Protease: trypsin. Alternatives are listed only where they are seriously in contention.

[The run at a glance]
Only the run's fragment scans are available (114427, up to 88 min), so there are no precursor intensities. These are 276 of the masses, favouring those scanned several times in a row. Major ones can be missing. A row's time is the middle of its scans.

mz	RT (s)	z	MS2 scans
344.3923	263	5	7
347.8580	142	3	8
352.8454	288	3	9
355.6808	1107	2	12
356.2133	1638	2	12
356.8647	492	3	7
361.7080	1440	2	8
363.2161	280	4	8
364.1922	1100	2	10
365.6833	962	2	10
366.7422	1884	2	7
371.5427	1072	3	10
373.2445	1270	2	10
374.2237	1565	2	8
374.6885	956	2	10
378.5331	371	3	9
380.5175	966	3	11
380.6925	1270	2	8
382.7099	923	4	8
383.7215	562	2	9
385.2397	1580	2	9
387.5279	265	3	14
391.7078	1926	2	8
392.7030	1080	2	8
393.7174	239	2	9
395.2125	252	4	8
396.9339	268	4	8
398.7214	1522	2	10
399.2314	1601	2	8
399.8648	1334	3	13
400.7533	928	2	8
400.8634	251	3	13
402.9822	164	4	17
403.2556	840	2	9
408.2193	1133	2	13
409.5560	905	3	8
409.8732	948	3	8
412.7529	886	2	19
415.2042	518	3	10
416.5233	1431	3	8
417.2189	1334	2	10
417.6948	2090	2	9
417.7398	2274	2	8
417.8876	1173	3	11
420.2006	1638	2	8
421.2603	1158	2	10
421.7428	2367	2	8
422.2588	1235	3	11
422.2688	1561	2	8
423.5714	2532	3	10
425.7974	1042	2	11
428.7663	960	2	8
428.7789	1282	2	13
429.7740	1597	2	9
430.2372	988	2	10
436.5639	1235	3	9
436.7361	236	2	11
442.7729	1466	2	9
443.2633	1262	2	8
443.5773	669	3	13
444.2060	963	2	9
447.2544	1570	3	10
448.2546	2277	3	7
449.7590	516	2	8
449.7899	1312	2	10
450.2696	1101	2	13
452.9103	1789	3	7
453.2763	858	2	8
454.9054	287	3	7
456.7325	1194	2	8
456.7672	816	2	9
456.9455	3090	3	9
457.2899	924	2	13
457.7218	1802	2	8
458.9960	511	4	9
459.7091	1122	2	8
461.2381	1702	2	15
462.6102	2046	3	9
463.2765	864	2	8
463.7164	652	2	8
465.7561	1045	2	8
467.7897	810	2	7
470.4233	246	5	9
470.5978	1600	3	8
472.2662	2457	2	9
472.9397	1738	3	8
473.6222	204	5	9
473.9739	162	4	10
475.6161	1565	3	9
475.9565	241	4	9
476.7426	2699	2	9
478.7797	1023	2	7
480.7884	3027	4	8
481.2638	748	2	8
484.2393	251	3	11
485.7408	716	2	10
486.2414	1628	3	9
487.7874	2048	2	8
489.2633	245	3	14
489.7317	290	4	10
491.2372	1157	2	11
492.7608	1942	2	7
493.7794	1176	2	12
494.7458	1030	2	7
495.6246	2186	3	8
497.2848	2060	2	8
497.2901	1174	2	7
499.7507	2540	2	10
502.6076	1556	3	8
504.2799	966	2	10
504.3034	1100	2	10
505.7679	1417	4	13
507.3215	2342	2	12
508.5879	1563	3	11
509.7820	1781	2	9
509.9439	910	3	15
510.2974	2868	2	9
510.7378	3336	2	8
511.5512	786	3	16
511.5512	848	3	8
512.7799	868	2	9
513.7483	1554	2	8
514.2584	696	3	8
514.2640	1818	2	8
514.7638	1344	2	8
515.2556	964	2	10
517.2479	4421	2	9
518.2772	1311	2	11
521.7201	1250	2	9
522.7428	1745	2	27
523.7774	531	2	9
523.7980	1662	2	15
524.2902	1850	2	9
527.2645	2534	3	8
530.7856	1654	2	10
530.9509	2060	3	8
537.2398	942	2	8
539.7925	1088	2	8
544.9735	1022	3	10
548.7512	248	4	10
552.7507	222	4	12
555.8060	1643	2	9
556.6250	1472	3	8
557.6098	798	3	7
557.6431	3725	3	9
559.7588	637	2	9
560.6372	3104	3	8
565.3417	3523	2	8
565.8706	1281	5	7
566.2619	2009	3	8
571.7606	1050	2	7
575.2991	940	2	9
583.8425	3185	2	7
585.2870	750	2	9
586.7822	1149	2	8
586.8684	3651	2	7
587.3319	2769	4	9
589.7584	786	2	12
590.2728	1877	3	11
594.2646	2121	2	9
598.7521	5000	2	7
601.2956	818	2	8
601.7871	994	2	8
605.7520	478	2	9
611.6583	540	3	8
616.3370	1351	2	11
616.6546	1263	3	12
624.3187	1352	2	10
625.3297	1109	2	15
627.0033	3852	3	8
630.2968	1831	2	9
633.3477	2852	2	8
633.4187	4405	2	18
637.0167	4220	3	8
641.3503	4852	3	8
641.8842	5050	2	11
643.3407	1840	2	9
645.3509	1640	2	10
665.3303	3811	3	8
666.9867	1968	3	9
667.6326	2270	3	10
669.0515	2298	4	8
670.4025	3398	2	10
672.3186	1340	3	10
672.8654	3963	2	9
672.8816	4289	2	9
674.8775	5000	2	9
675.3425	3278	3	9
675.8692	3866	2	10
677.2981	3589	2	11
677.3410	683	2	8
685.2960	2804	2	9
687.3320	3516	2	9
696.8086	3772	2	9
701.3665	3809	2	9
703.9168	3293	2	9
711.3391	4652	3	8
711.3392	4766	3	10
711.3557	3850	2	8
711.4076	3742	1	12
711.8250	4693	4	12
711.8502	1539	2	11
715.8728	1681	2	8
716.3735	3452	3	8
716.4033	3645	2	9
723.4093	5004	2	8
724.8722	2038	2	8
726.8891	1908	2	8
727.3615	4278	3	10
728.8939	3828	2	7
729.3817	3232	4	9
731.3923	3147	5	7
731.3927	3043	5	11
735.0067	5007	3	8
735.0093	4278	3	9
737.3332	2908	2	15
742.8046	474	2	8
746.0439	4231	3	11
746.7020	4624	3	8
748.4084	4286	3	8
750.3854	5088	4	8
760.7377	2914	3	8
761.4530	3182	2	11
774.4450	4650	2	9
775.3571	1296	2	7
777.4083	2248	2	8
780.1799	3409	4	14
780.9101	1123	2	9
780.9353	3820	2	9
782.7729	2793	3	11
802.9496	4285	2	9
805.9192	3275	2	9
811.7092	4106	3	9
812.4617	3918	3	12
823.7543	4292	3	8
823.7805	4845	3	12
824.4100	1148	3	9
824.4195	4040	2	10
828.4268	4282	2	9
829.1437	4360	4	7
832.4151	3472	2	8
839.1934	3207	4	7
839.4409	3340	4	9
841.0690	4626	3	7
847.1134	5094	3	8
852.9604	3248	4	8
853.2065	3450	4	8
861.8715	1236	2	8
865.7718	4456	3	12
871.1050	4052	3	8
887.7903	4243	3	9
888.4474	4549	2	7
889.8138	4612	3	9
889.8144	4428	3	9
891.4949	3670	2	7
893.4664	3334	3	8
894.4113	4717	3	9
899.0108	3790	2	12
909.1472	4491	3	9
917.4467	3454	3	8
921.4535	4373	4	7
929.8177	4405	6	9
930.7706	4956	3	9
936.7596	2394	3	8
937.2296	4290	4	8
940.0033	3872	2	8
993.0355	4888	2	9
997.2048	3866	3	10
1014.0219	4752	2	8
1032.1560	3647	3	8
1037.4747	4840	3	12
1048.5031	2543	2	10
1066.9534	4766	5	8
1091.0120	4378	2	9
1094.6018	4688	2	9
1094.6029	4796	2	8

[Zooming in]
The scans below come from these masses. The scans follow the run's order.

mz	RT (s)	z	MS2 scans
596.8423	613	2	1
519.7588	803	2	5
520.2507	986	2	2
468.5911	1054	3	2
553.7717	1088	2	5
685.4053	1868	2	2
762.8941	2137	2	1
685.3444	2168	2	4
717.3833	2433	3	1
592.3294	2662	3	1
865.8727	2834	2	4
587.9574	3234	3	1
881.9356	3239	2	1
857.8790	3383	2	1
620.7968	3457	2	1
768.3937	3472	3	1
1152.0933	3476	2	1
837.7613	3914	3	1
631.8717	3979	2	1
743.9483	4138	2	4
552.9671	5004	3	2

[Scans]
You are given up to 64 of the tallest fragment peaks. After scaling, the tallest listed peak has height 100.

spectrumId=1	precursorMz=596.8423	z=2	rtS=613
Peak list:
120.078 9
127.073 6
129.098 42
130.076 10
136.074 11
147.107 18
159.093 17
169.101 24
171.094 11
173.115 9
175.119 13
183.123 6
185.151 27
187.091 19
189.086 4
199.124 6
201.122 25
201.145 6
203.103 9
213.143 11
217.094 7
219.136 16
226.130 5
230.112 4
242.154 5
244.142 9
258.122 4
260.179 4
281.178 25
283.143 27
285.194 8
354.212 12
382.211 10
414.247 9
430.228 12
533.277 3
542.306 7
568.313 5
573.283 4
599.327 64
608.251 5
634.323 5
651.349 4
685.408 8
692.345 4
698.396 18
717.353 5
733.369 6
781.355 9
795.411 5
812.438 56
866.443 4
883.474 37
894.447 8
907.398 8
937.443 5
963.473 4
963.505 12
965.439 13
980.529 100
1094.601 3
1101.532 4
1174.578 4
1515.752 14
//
Matches:
  VLPANVGQAPAR - high
Assignments:
980.529 → y10
599.327 → y6
812.438 → y8
883.474 → y9
283.143 → PAN internal
698.396 → y7
175.119 → y1
963.505 → y10-NH3
382.211 → PANV internal
414.247 → y4
542.306 → y5
795.411 → y8-NH3
866.443 → y9-NH3

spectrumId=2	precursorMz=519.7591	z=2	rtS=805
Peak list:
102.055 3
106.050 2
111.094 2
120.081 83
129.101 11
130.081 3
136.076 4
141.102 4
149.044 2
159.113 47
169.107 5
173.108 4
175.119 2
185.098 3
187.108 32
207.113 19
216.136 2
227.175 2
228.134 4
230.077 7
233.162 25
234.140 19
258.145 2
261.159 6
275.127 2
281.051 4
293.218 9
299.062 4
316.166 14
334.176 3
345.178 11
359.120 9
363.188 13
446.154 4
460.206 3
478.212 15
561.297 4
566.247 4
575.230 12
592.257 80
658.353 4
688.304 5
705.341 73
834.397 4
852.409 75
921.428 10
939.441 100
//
Matches:
  VSFINDESK - high
Assignments:
939.441 → y8
120.081 → Imm-F
592.257 → y5
852.409 → y7
705.341 → y6
159.113 → a2
187.108 → b2
478.212 → y4
316.166 → b3-H2O
363.188 → y3
575.230 → y5-NH3
129.101 → y1-H2O
345.178 → y3-H2O
921.428 → y8-H2O
359.120 → NDE internal
230.077 → ND internal
261.159 → FI internal
228.134 → IN internal
446.154 → NDES internal
834.397 → y7-H2O
561.297 → b5
102.055 → Imm-E
334.176 → b3
460.206 → y4-H2O
216.136 → y2-H2O

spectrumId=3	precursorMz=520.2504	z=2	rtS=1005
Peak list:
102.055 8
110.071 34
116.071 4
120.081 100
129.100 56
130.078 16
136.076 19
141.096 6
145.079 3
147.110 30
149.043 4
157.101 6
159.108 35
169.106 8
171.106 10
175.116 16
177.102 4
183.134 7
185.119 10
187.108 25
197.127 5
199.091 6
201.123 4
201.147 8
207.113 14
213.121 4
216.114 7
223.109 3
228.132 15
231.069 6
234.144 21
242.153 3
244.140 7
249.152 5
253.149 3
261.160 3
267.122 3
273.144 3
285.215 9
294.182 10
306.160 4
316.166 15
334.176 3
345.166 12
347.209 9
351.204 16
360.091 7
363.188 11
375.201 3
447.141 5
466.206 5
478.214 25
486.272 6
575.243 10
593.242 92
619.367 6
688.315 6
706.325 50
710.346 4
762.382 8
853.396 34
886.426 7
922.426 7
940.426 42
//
Compared with scan 2, the neutral mass is about 0.98 Da heavier. Shared peaks include scan 2's b2, b3, y3 and y4. Moved by the same mass: scan 2's y5 to 593.242, y6 to 706.325, y7 to 853.396, y8 to 940.426.
Matches:
  VSFIN(deam)DESK - high
Assignments:
120.081 → Imm-F
593.242 → y5
706.325 → y6
940.426 → y8
853.396 → y7
478.214 → y4
187.108 → b2
234.144 → y2
316.166 → b3-H2O
363.188 → y3
102.055 → Imm-E
688.315 → y6-H2O
261.160 → FI internal
334.176 → b3

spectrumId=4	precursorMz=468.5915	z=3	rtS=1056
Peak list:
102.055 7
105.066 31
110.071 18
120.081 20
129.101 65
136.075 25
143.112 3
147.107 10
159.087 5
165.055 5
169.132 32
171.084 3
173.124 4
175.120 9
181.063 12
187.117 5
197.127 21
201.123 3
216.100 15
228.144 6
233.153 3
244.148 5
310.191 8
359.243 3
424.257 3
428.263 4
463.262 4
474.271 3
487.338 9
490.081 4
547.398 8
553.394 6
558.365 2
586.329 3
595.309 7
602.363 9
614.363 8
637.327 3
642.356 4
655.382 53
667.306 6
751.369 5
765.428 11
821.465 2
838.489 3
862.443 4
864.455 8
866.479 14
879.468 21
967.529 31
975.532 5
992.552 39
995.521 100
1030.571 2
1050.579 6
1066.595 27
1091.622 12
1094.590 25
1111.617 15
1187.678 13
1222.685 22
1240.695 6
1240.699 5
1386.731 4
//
Matches:
  SQPVLNYDALRK - high
Assignments:
129.101 → y1-H2O
992.552 → y8
136.075 → Imm-Y
879.468 → y7
216.100 → b2
1091.622 → y9
765.428 → y6
487.338 → y4
602.363 → y5
975.532 → y8-NH3
862.443 → y7-NH3
586.329 → y10-NH3++

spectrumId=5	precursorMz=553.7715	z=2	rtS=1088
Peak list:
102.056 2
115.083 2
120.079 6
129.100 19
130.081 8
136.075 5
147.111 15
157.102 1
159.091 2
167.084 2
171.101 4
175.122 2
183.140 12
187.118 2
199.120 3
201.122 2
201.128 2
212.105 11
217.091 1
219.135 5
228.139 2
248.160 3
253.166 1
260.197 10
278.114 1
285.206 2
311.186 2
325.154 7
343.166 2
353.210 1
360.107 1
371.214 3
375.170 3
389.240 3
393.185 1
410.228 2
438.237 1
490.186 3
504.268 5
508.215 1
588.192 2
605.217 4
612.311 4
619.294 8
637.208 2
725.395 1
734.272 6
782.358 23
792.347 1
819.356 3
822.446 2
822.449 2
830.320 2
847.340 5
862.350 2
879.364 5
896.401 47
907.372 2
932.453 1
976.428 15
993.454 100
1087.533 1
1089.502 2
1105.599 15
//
Matches:
  LPNYDDELK - high
Assignments:
993.454 → y8
896.401 → y7
782.358 → y6
147.111 → y1
976.428 → y8-NH3
212.105 → PN internal
260.197 → y2
619.294 → y5
504.268 → y4
136.075 → Imm-Y
847.340 → b7
605.217 → PNYDD internal
819.356 → a7
389.240 → y3
375.170 → PNY internal
102.056 → Imm-E
830.320 → b7-NH3
360.107 → DDE internal
278.114 → NY internal

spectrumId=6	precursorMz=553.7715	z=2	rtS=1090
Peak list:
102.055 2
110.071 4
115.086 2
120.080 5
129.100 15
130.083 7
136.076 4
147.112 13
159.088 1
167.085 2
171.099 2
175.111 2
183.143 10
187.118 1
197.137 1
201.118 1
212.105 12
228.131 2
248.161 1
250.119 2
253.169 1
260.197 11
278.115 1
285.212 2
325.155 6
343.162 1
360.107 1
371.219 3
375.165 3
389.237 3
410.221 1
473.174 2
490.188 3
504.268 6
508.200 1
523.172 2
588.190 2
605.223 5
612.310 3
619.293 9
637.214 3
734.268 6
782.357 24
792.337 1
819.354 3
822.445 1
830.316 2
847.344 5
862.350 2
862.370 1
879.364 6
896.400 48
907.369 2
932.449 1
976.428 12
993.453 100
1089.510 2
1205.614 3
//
The same precursor as scan 5 and at about the same time. The peaks in common include scan 5's y1, y2, y3, y4, y5, y6, y7 and y8.
Matches:
  LPNYDDELK - high
Assignments:
993.453 → y8
896.400 → y7
782.357 → y6
147.112 → y1
976.428 → y8-NH3
212.105 → PN internal
260.197 → y2
619.293 → y5
734.268 → PNYDDE internal
504.268 → y4
605.223 → PNYDD internal
847.344 → b7
136.076 → Imm-Y
389.237 → y3
819.354 → a7
375.165 → PNY internal
830.316 → b7-NH3
102.055 → Imm-E
250.119 → NY-CO internal
278.115 → NY internal

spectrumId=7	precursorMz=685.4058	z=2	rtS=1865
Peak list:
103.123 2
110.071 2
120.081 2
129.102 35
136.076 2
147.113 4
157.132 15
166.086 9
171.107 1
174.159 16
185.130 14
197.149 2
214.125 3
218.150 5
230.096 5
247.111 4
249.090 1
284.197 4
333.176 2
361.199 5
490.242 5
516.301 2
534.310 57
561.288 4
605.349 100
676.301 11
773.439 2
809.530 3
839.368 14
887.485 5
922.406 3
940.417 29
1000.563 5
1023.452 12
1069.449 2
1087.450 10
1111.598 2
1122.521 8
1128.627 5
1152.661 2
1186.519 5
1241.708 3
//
Matches:
  KLQINLVVEDAK - fairly high
Assignments:
129.102 → y1-H2O
218.150 → y2
887.485 → y8
1128.627 → y10
1000.563 → y9
147.113 → y1
561.288 → y5
1241.708 → y11
809.530 → b7
1111.598 → y10-NH3
1152.661 → b10
333.176 → y3
773.439 → y7

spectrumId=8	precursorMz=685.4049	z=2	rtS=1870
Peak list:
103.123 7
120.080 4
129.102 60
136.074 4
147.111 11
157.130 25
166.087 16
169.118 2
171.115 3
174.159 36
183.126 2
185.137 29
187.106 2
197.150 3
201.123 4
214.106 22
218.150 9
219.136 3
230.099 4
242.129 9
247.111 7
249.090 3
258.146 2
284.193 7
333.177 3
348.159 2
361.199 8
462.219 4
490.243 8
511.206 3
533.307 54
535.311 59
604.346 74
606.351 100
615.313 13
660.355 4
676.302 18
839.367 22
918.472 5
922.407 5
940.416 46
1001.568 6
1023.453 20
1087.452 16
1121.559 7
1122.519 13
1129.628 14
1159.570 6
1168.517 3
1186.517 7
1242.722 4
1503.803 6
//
The same precursor as scan 7 and at about the same time. Recurring here: that scan's y1, y2 and y3.
Matches:
  KLQINLVVEDAK - fairly high
Assignments:
129.102 → y1-H2O
147.111 → y1
218.150 → y2
462.219 → y4
201.123 → y2-NH3
660.355 → y6
333.177 → y3

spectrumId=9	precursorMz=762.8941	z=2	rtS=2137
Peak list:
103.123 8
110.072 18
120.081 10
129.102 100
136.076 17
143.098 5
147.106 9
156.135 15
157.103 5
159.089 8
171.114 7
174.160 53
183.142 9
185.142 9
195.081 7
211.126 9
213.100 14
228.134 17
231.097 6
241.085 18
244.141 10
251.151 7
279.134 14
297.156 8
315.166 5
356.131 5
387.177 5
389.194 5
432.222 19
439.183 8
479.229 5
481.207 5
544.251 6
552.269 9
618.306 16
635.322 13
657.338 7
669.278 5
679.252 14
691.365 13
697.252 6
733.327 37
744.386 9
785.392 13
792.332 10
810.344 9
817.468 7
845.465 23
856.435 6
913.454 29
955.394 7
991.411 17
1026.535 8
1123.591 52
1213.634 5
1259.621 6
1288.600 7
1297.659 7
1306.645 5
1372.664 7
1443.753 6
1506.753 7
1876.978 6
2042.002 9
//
Matches:
  LNSSPLGAGALAGHPY - high
Assignments:
1123.591 → y12
913.454 → y10
110.072 → Imm-H
228.134 → b2
136.076 → Imm-Y
279.134 → y2
785.392 → y8
1026.535 → y11
297.156 → b3-H2O
657.338 → y6
1297.659 → y14
856.435 → y9
544.251 → y5
315.166 → b3

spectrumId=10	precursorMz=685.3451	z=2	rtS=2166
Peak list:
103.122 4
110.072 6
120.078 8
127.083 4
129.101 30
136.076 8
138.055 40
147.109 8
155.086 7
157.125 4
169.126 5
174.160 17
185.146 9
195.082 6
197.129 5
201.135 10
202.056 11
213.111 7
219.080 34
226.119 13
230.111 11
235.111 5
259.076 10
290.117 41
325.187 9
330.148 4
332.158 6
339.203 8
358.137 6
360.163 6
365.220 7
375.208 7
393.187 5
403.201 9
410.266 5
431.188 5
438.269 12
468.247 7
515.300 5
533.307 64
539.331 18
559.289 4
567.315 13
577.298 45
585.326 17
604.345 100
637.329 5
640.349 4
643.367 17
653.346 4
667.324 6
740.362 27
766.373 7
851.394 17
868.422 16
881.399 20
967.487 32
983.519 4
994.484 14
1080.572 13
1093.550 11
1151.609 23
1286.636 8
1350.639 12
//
Matches:
  AM(ox)ALVQYPDFAK - high
Assignments:
577.298 → y5
290.117 → b3
219.080 → b2
967.487 → y8
129.101 → y1-H2O
740.362 → y6
1151.609 → y10
851.394 → y7-NH3
868.422 → y7
1080.572 → y9
226.119 → b3-CH4SO
438.269 → b5-CH4SO
403.201 → b4
136.076 → Imm-Y
339.203 → b4-CH4SO
365.220 → y3
375.208 → a4
559.289 → y5-H2O
653.346 → precursor-CH4SO++

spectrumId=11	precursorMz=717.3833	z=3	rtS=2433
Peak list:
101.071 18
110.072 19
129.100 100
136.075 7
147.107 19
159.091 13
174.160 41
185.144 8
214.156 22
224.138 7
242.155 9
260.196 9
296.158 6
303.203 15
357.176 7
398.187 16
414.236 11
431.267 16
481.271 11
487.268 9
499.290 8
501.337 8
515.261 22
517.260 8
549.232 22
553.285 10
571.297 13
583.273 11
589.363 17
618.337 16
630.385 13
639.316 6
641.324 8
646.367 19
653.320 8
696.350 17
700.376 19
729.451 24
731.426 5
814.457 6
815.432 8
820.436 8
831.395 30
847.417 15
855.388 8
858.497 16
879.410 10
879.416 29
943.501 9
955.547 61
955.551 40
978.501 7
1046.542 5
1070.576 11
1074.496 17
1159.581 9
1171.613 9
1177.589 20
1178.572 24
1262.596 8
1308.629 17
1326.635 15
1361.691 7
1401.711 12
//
Matches:
  QLVSAHLTETDPEVEQIIK - high
Assignments:
955.547 → y8
1178.572 → b11-NH3
729.451 → y6
214.156 → a2
1177.589 → b11-H2O
110.072 → Imm-H
101.071 → a1
858.497 → y7
618.337 → b6-H2O
630.385 → y5
1401.711 → y12
583.273 → PEVEQ internal
481.271 → b5-H2O
1070.576 → y9
1171.613 → y10
260.196 → y2
499.290 → b5
501.337 → y4
357.176 → VEQ internal
224.138 → b2-H2O
731.426 → b7-H2O

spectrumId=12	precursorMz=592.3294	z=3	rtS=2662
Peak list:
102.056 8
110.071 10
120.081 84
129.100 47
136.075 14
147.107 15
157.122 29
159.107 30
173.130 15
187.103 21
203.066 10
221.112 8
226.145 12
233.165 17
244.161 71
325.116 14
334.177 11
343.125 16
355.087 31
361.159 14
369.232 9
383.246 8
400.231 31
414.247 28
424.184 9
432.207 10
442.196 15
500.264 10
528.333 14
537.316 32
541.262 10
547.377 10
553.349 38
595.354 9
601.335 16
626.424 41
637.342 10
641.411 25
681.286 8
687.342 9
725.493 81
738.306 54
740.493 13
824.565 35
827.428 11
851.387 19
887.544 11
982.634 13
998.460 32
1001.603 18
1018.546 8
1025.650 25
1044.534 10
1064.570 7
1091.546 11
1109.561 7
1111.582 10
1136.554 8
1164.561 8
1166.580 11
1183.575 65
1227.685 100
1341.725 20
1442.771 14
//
Matches:
  LAFTNPENFVLKPQR with an M+1 precursor - high
Assignments:
1227.685 → y10
120.081 → Imm-F
400.231 → y3
641.411 → y5
1341.725 → y11
1001.603 → y8
442.196 → TNPE internal
1442.771 → y12
528.333 → y4
887.544 → y7
102.056 → Imm-E

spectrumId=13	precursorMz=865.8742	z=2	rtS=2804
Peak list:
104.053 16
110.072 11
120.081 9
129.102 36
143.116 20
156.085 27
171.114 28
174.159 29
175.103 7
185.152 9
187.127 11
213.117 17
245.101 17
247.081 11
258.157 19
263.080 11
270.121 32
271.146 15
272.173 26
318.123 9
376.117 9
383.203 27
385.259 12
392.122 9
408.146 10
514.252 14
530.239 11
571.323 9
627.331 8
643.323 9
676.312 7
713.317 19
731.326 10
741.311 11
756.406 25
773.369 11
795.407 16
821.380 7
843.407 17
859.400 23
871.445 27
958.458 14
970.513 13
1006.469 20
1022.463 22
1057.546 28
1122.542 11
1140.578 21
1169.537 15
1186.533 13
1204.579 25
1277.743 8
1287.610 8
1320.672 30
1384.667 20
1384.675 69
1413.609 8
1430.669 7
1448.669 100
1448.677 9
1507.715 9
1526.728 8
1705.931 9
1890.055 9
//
Matches:
  VAM(ox)DEYYSELMLGGH - high
Assignments:
270.121 → y3
171.114 → b2
383.203 → y4
143.116 → a2
1006.469 → y9
843.407 → y8
104.053 → Imm-M
1169.537 → y10
514.252 → y5
110.072 → Imm-H
1413.609 → y12
627.331 → y6

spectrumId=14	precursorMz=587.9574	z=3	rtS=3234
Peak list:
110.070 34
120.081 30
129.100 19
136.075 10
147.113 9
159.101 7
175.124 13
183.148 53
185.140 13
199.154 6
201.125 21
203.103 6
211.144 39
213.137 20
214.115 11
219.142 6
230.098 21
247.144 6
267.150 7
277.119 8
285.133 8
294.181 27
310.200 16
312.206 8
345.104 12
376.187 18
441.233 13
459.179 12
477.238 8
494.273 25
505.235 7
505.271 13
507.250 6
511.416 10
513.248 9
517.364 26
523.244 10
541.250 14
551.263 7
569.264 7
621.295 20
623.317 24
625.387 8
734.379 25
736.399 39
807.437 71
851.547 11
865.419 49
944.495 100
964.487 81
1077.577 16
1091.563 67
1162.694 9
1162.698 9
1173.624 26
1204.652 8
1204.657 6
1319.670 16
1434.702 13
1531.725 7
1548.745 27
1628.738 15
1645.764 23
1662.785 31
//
Matches:
  VNNDDIFHALEGVYR - high
Assignments:
944.495 → y8
807.437 → y7
1091.563 → y9
736.399 → y6
110.070 → Imm-H
1662.785 → y14
120.081 → Imm-F
1548.745 → y13
494.273 → y4
623.317 → y5
1645.764 → y14-NH3
376.187 → DIF internal
1319.670 → y11
1434.702 → y12
345.104 → NDD internal
136.075 → Imm-Y
513.248 → DIFH internal
285.133 → FH internal
1204.652 → y10
1531.725 → y13-NH3

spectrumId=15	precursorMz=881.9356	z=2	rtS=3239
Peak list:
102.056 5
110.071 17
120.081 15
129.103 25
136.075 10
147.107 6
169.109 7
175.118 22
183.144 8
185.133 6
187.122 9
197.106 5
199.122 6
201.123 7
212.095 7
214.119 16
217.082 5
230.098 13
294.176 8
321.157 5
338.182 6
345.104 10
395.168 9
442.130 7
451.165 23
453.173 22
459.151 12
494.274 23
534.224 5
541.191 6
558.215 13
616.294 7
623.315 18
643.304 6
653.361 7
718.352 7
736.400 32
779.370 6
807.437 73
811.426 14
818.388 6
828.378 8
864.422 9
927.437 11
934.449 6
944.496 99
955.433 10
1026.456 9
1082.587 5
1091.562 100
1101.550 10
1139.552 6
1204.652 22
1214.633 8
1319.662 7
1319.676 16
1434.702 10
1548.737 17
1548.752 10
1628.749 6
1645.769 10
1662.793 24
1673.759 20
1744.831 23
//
Matches:
  VNNDDIFHALEGVYR with an M+1 precursor - high
Assignments:
1091.562 → y9
944.496 → y8
807.437 → y7
736.400 → y6
1662.793 → y14
494.274 → y4
1204.652 → y10
175.118 → y1
623.315 → y5
110.071 → Imm-H
1548.737 → y13
1319.676 → y11
214.119 → b2
120.081 → Imm-F
558.215 → b5
459.151 → NNDD internal
927.437 → a8
136.075 → Imm-Y
1434.702 → y12
1645.769 → y14-NH3
345.104 → NDD internal
955.433 → b8
1026.456 → b9
541.191 → b5-NH3
338.182 → y2
1139.552 → b10
321.157 → y2-NH3
102.056 → Imm-E

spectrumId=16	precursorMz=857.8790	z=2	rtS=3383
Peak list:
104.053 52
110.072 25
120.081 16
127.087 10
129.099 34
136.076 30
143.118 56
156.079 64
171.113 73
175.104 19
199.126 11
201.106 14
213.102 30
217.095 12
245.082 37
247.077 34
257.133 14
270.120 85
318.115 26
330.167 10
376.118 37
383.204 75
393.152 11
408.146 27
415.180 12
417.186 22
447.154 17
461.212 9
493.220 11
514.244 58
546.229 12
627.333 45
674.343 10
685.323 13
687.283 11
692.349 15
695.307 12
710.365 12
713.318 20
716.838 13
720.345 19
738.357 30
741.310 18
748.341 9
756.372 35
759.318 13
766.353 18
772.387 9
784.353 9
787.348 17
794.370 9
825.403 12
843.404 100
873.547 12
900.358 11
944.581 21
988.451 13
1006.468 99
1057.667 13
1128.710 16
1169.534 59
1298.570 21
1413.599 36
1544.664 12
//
Against scan 13, the neutral mass is about 15.99 Da lighter. Recurring here: scan 13's y3, y4, y5, y6, y8, y9, y10 and y12.
Matches:
  VAMDEYYSELMLGGH - high
Assignments:
843.404 → y8
1006.468 → y9
270.120 → y3
383.204 → y4
171.113 → b2
156.079 → y1
1169.534 → y10
514.244 → y5
143.118 → a2
104.053 → Imm-M
627.333 → y6
376.118 → MDE internal
1413.599 → y12
756.372 → y7
247.077 → MD internal
136.076 → Imm-Y
213.102 → y2
738.357 → y7-H2O
318.115 → AMD internal
110.072 → Imm-H
417.186 → b4
1298.570 → y11
447.154 → AMDE internal
988.451 → y9-H2O
1544.664 → y13
546.229 → b5
825.403 → y8-H2O
330.167 → SEL internal

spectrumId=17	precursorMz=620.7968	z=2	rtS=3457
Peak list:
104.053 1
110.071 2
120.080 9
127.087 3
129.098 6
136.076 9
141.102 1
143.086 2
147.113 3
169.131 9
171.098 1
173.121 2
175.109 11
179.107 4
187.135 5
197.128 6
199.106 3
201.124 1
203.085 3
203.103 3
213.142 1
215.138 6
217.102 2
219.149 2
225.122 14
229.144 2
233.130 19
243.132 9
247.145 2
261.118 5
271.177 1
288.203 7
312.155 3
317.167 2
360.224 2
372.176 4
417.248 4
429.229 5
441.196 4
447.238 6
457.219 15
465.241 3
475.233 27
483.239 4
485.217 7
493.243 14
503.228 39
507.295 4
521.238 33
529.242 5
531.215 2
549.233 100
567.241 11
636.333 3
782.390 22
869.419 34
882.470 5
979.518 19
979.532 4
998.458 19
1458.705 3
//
Matches:
  (ac)-SIESYAMELR - high
Assignments:
869.419 → y7
782.390 → y6
998.458 → y8
225.122 → b2-H2O
136.076 → Imm-Y
243.132 → b2
288.203 → y2
215.138 → a2
372.176 → b3
441.196 → b4-H2O
417.248 → y3
271.177 → y2-NH3
104.053 → Imm-M

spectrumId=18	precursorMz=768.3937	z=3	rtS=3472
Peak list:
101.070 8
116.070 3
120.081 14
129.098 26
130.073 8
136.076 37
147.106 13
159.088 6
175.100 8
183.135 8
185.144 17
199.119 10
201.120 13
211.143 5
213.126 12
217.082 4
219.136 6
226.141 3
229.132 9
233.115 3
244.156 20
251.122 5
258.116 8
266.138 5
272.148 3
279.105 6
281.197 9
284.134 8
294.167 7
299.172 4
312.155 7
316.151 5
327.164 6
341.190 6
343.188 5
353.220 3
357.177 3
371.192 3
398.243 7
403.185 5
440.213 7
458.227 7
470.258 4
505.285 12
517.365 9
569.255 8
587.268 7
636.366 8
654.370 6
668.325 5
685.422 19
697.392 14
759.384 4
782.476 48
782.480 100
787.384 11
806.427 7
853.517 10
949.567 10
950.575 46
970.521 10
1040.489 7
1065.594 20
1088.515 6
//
Matches:
  ESLQESLYSSIDPAPPLSLQK with an M+1 precursor - fairly high
Assignments:
782.476 → y7
950.575 → y9
136.076 → Imm-Y
1065.594 → y10
685.422 → y6
787.384 → b7
853.517 → y8
569.255 → b5-H2O
101.070 → Imm-Q
587.268 → b5
458.227 → b4
312.155 → b3-H2O
440.213 → b4-H2O
806.427 → y15-NH3++
316.151 → SID internal
403.185 → SSID internal
759.384 → a7
217.082 → b2
371.192 → LQE internal

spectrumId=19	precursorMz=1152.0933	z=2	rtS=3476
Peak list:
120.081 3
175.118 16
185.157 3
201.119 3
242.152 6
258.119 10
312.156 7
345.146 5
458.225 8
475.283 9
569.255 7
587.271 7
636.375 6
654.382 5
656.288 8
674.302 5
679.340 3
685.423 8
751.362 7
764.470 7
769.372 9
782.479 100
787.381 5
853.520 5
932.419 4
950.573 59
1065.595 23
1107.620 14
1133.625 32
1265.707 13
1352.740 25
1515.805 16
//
Matches:
  ESLQESLYSSIDPAPPLSLQK with an M+1 precursor - high
Assignments:
782.479 → y7
950.573 → y9
1352.740 → y13
1065.595 → y10
1515.805 → y14
1265.707 → y12
769.372 → b7-H2O
475.283 → y4
458.225 → b4
685.423 → y6
656.288 → b6-H2O
587.271 → b5
312.156 → b3-H2O
764.470 → y7-H2O
569.255 → b5-H2O
242.152 → LQ internal
636.375 → PPLSLQ internal
787.381 → b7
853.520 → y8
674.302 → b6
932.419 → b8-H2O

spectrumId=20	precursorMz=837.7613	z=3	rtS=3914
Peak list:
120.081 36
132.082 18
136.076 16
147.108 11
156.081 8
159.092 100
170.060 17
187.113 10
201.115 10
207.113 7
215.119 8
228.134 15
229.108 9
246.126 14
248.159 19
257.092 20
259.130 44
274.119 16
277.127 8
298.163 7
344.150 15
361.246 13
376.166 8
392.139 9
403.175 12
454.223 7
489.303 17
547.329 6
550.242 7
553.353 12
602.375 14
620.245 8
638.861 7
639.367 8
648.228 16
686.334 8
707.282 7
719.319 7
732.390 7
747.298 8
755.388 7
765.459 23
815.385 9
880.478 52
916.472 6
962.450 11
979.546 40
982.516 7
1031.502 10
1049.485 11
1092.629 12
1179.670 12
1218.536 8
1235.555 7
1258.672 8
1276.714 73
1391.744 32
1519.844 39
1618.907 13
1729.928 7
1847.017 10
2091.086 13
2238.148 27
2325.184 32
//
Matches:
  WSFEDVEVKDPSLVDYIQITK - high
Assignments:
159.092 → Imm-W
1276.714 → y11
880.478 → y7
979.546 → y8
1519.844 → y13
120.081 → Imm-F
2325.184 → y20
1391.744 → y12
2238.148 → y19
765.459 → y6
248.159 → y2
489.303 → y4
136.076 → Imm-Y
274.119 → b2
246.126 → a2
361.246 → y3
1618.907 → y14
2091.086 → y18
1092.629 → y9
403.175 → b3-H2O
1179.670 → y10
1847.017 → y16
1218.536 → b10-NH3
639.367 → y11++ iso1
1235.555 → b10
638.861 → y11++
1729.928 → y15-H2O

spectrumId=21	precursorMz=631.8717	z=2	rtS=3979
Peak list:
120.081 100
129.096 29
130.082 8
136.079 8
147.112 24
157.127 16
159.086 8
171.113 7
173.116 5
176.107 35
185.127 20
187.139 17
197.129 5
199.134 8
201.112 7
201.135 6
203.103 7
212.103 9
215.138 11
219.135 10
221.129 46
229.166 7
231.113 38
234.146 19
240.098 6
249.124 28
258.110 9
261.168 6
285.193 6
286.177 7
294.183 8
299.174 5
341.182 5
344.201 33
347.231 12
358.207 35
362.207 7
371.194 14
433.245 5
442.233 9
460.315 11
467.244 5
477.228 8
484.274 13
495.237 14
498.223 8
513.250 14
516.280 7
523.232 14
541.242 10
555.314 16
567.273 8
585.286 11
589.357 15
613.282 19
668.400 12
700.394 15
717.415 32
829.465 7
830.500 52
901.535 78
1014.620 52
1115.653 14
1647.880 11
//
Matches:
  FTLALQELLSK - high
Assignments:
120.081 → Imm-F
901.535 → y8
1014.620 → y9
830.500 → y7
221.129 → a2
231.113 → b2-H2O
344.201 → b3-H2O
717.415 → y6
249.124 → b2
147.112 → y1
185.127 → LA internal
234.146 → y2
700.394 → y6-NH3
589.357 → y5
371.194 → LQE internal
484.274 → LQEL internal
347.231 → y3
460.315 → y4
215.138 → TL internal
442.233 → ALQE internal
258.110 → QE internal
286.177 → y5-H2O++
362.207 → b3
240.098 → QE-H2O internal
197.129 → TL-H2O internal
433.245 → b4

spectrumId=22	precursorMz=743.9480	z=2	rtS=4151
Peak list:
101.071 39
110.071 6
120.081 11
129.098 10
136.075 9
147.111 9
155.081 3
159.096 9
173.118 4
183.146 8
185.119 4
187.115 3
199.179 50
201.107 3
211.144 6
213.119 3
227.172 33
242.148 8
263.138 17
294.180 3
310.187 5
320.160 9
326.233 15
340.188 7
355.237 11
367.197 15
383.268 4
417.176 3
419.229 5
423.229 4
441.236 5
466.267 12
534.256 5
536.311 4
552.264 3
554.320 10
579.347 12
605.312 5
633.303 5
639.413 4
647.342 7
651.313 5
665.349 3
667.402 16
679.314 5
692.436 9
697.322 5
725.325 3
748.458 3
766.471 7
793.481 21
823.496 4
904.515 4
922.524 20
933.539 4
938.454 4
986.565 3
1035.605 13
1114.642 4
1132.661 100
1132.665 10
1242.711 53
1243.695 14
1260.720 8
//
Matches:
  IIQPLETLLVGYK - high
Assignments:
1132.661 → y10
1242.711 → y11-H2O
199.179 → a2
101.071 → Imm-Q
227.172 → b2
793.481 → y7
922.524 → y8
667.402 → PLETLL internal
367.197 → y3
1243.695 → y11-NH3
1035.605 → y9
579.347 → y5
466.267 → y4
355.237 → b3
554.320 → PLETL internal
320.160 → VGY internal
147.111 → y1
136.075 → Imm-Y
692.436 → y6
1260.720 → y11
242.148 → IQ internal
340.188 → PLE internal
211.144 → PL internal
441.236 → PLET internal
904.515 → y8-H2O
1114.642 → y10-H2O

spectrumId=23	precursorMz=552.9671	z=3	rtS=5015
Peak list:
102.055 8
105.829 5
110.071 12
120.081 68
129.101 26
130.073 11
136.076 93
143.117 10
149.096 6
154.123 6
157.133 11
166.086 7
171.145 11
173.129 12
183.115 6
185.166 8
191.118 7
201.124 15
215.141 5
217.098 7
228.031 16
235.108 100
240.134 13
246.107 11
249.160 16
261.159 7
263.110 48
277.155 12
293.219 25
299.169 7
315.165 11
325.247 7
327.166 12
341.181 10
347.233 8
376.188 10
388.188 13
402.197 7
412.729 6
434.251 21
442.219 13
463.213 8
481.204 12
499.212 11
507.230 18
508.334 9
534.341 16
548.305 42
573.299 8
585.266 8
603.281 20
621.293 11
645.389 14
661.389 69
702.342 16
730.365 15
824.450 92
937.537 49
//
Matches:
  DFLSGTVLYLNSLSK - high
Assignments:
235.108 → a2
136.076 → Imm-Y
824.450 → y7
661.389 → y6
120.081 → Imm-F
937.537 → y8
548.305 → y5
129.101 → y1-H2O
603.281 → b6-H2O
249.160 → LY-CO internal
702.342 → b7-H2O
201.124 → LS internal
277.155 → LY internal
173.129 → LS-CO internal
315.165 → LNS internal
621.293 → b6
246.107 → SGT internal
376.188 → b3
463.213 → b4
347.233 → y3
261.159 → FL internal
402.197 → NSLS internal
183.115 → LS-H2O internal
412.729 → y7++

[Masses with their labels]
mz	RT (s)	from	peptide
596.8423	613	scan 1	VLPANVGQAPAR
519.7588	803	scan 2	VSFINDESK
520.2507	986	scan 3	VSFIN(deam)DESK
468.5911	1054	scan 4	SQPVLNYDALRK
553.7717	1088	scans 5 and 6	LPNYDDELK
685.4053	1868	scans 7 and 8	KLQINLVVEDAK
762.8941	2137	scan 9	LNSSPLGAGALAGHPY
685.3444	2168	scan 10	AM(ox)ALVQYPDFAK
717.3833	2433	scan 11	QLVSAHLTETDPEVEQIIK
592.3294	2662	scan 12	LAFTNPENFVLKPQR with an M+1 precursor
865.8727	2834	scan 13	VAM(ox)DEYYSELMLGGH
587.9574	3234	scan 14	VNNDDIFHALEGVYR
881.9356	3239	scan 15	VNNDDIFHALEGVYR with an M+1 precursor
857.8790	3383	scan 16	VAMDEYYSELMLGGH
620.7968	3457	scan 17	(ac)-SIESYAMELR
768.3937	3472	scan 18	ESLQESLYSSIDPAPPLSLQK with an M+1 precursor
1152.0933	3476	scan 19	ESLQESLYSSIDPAPPLSLQK with an M+1 precursor
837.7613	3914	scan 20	WSFEDVEVKDPSLVDYIQITK
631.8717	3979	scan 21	FTLALQELLSK
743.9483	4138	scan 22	IIQPLETLLVGYK
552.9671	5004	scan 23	DFLSGTVLYLNSLSK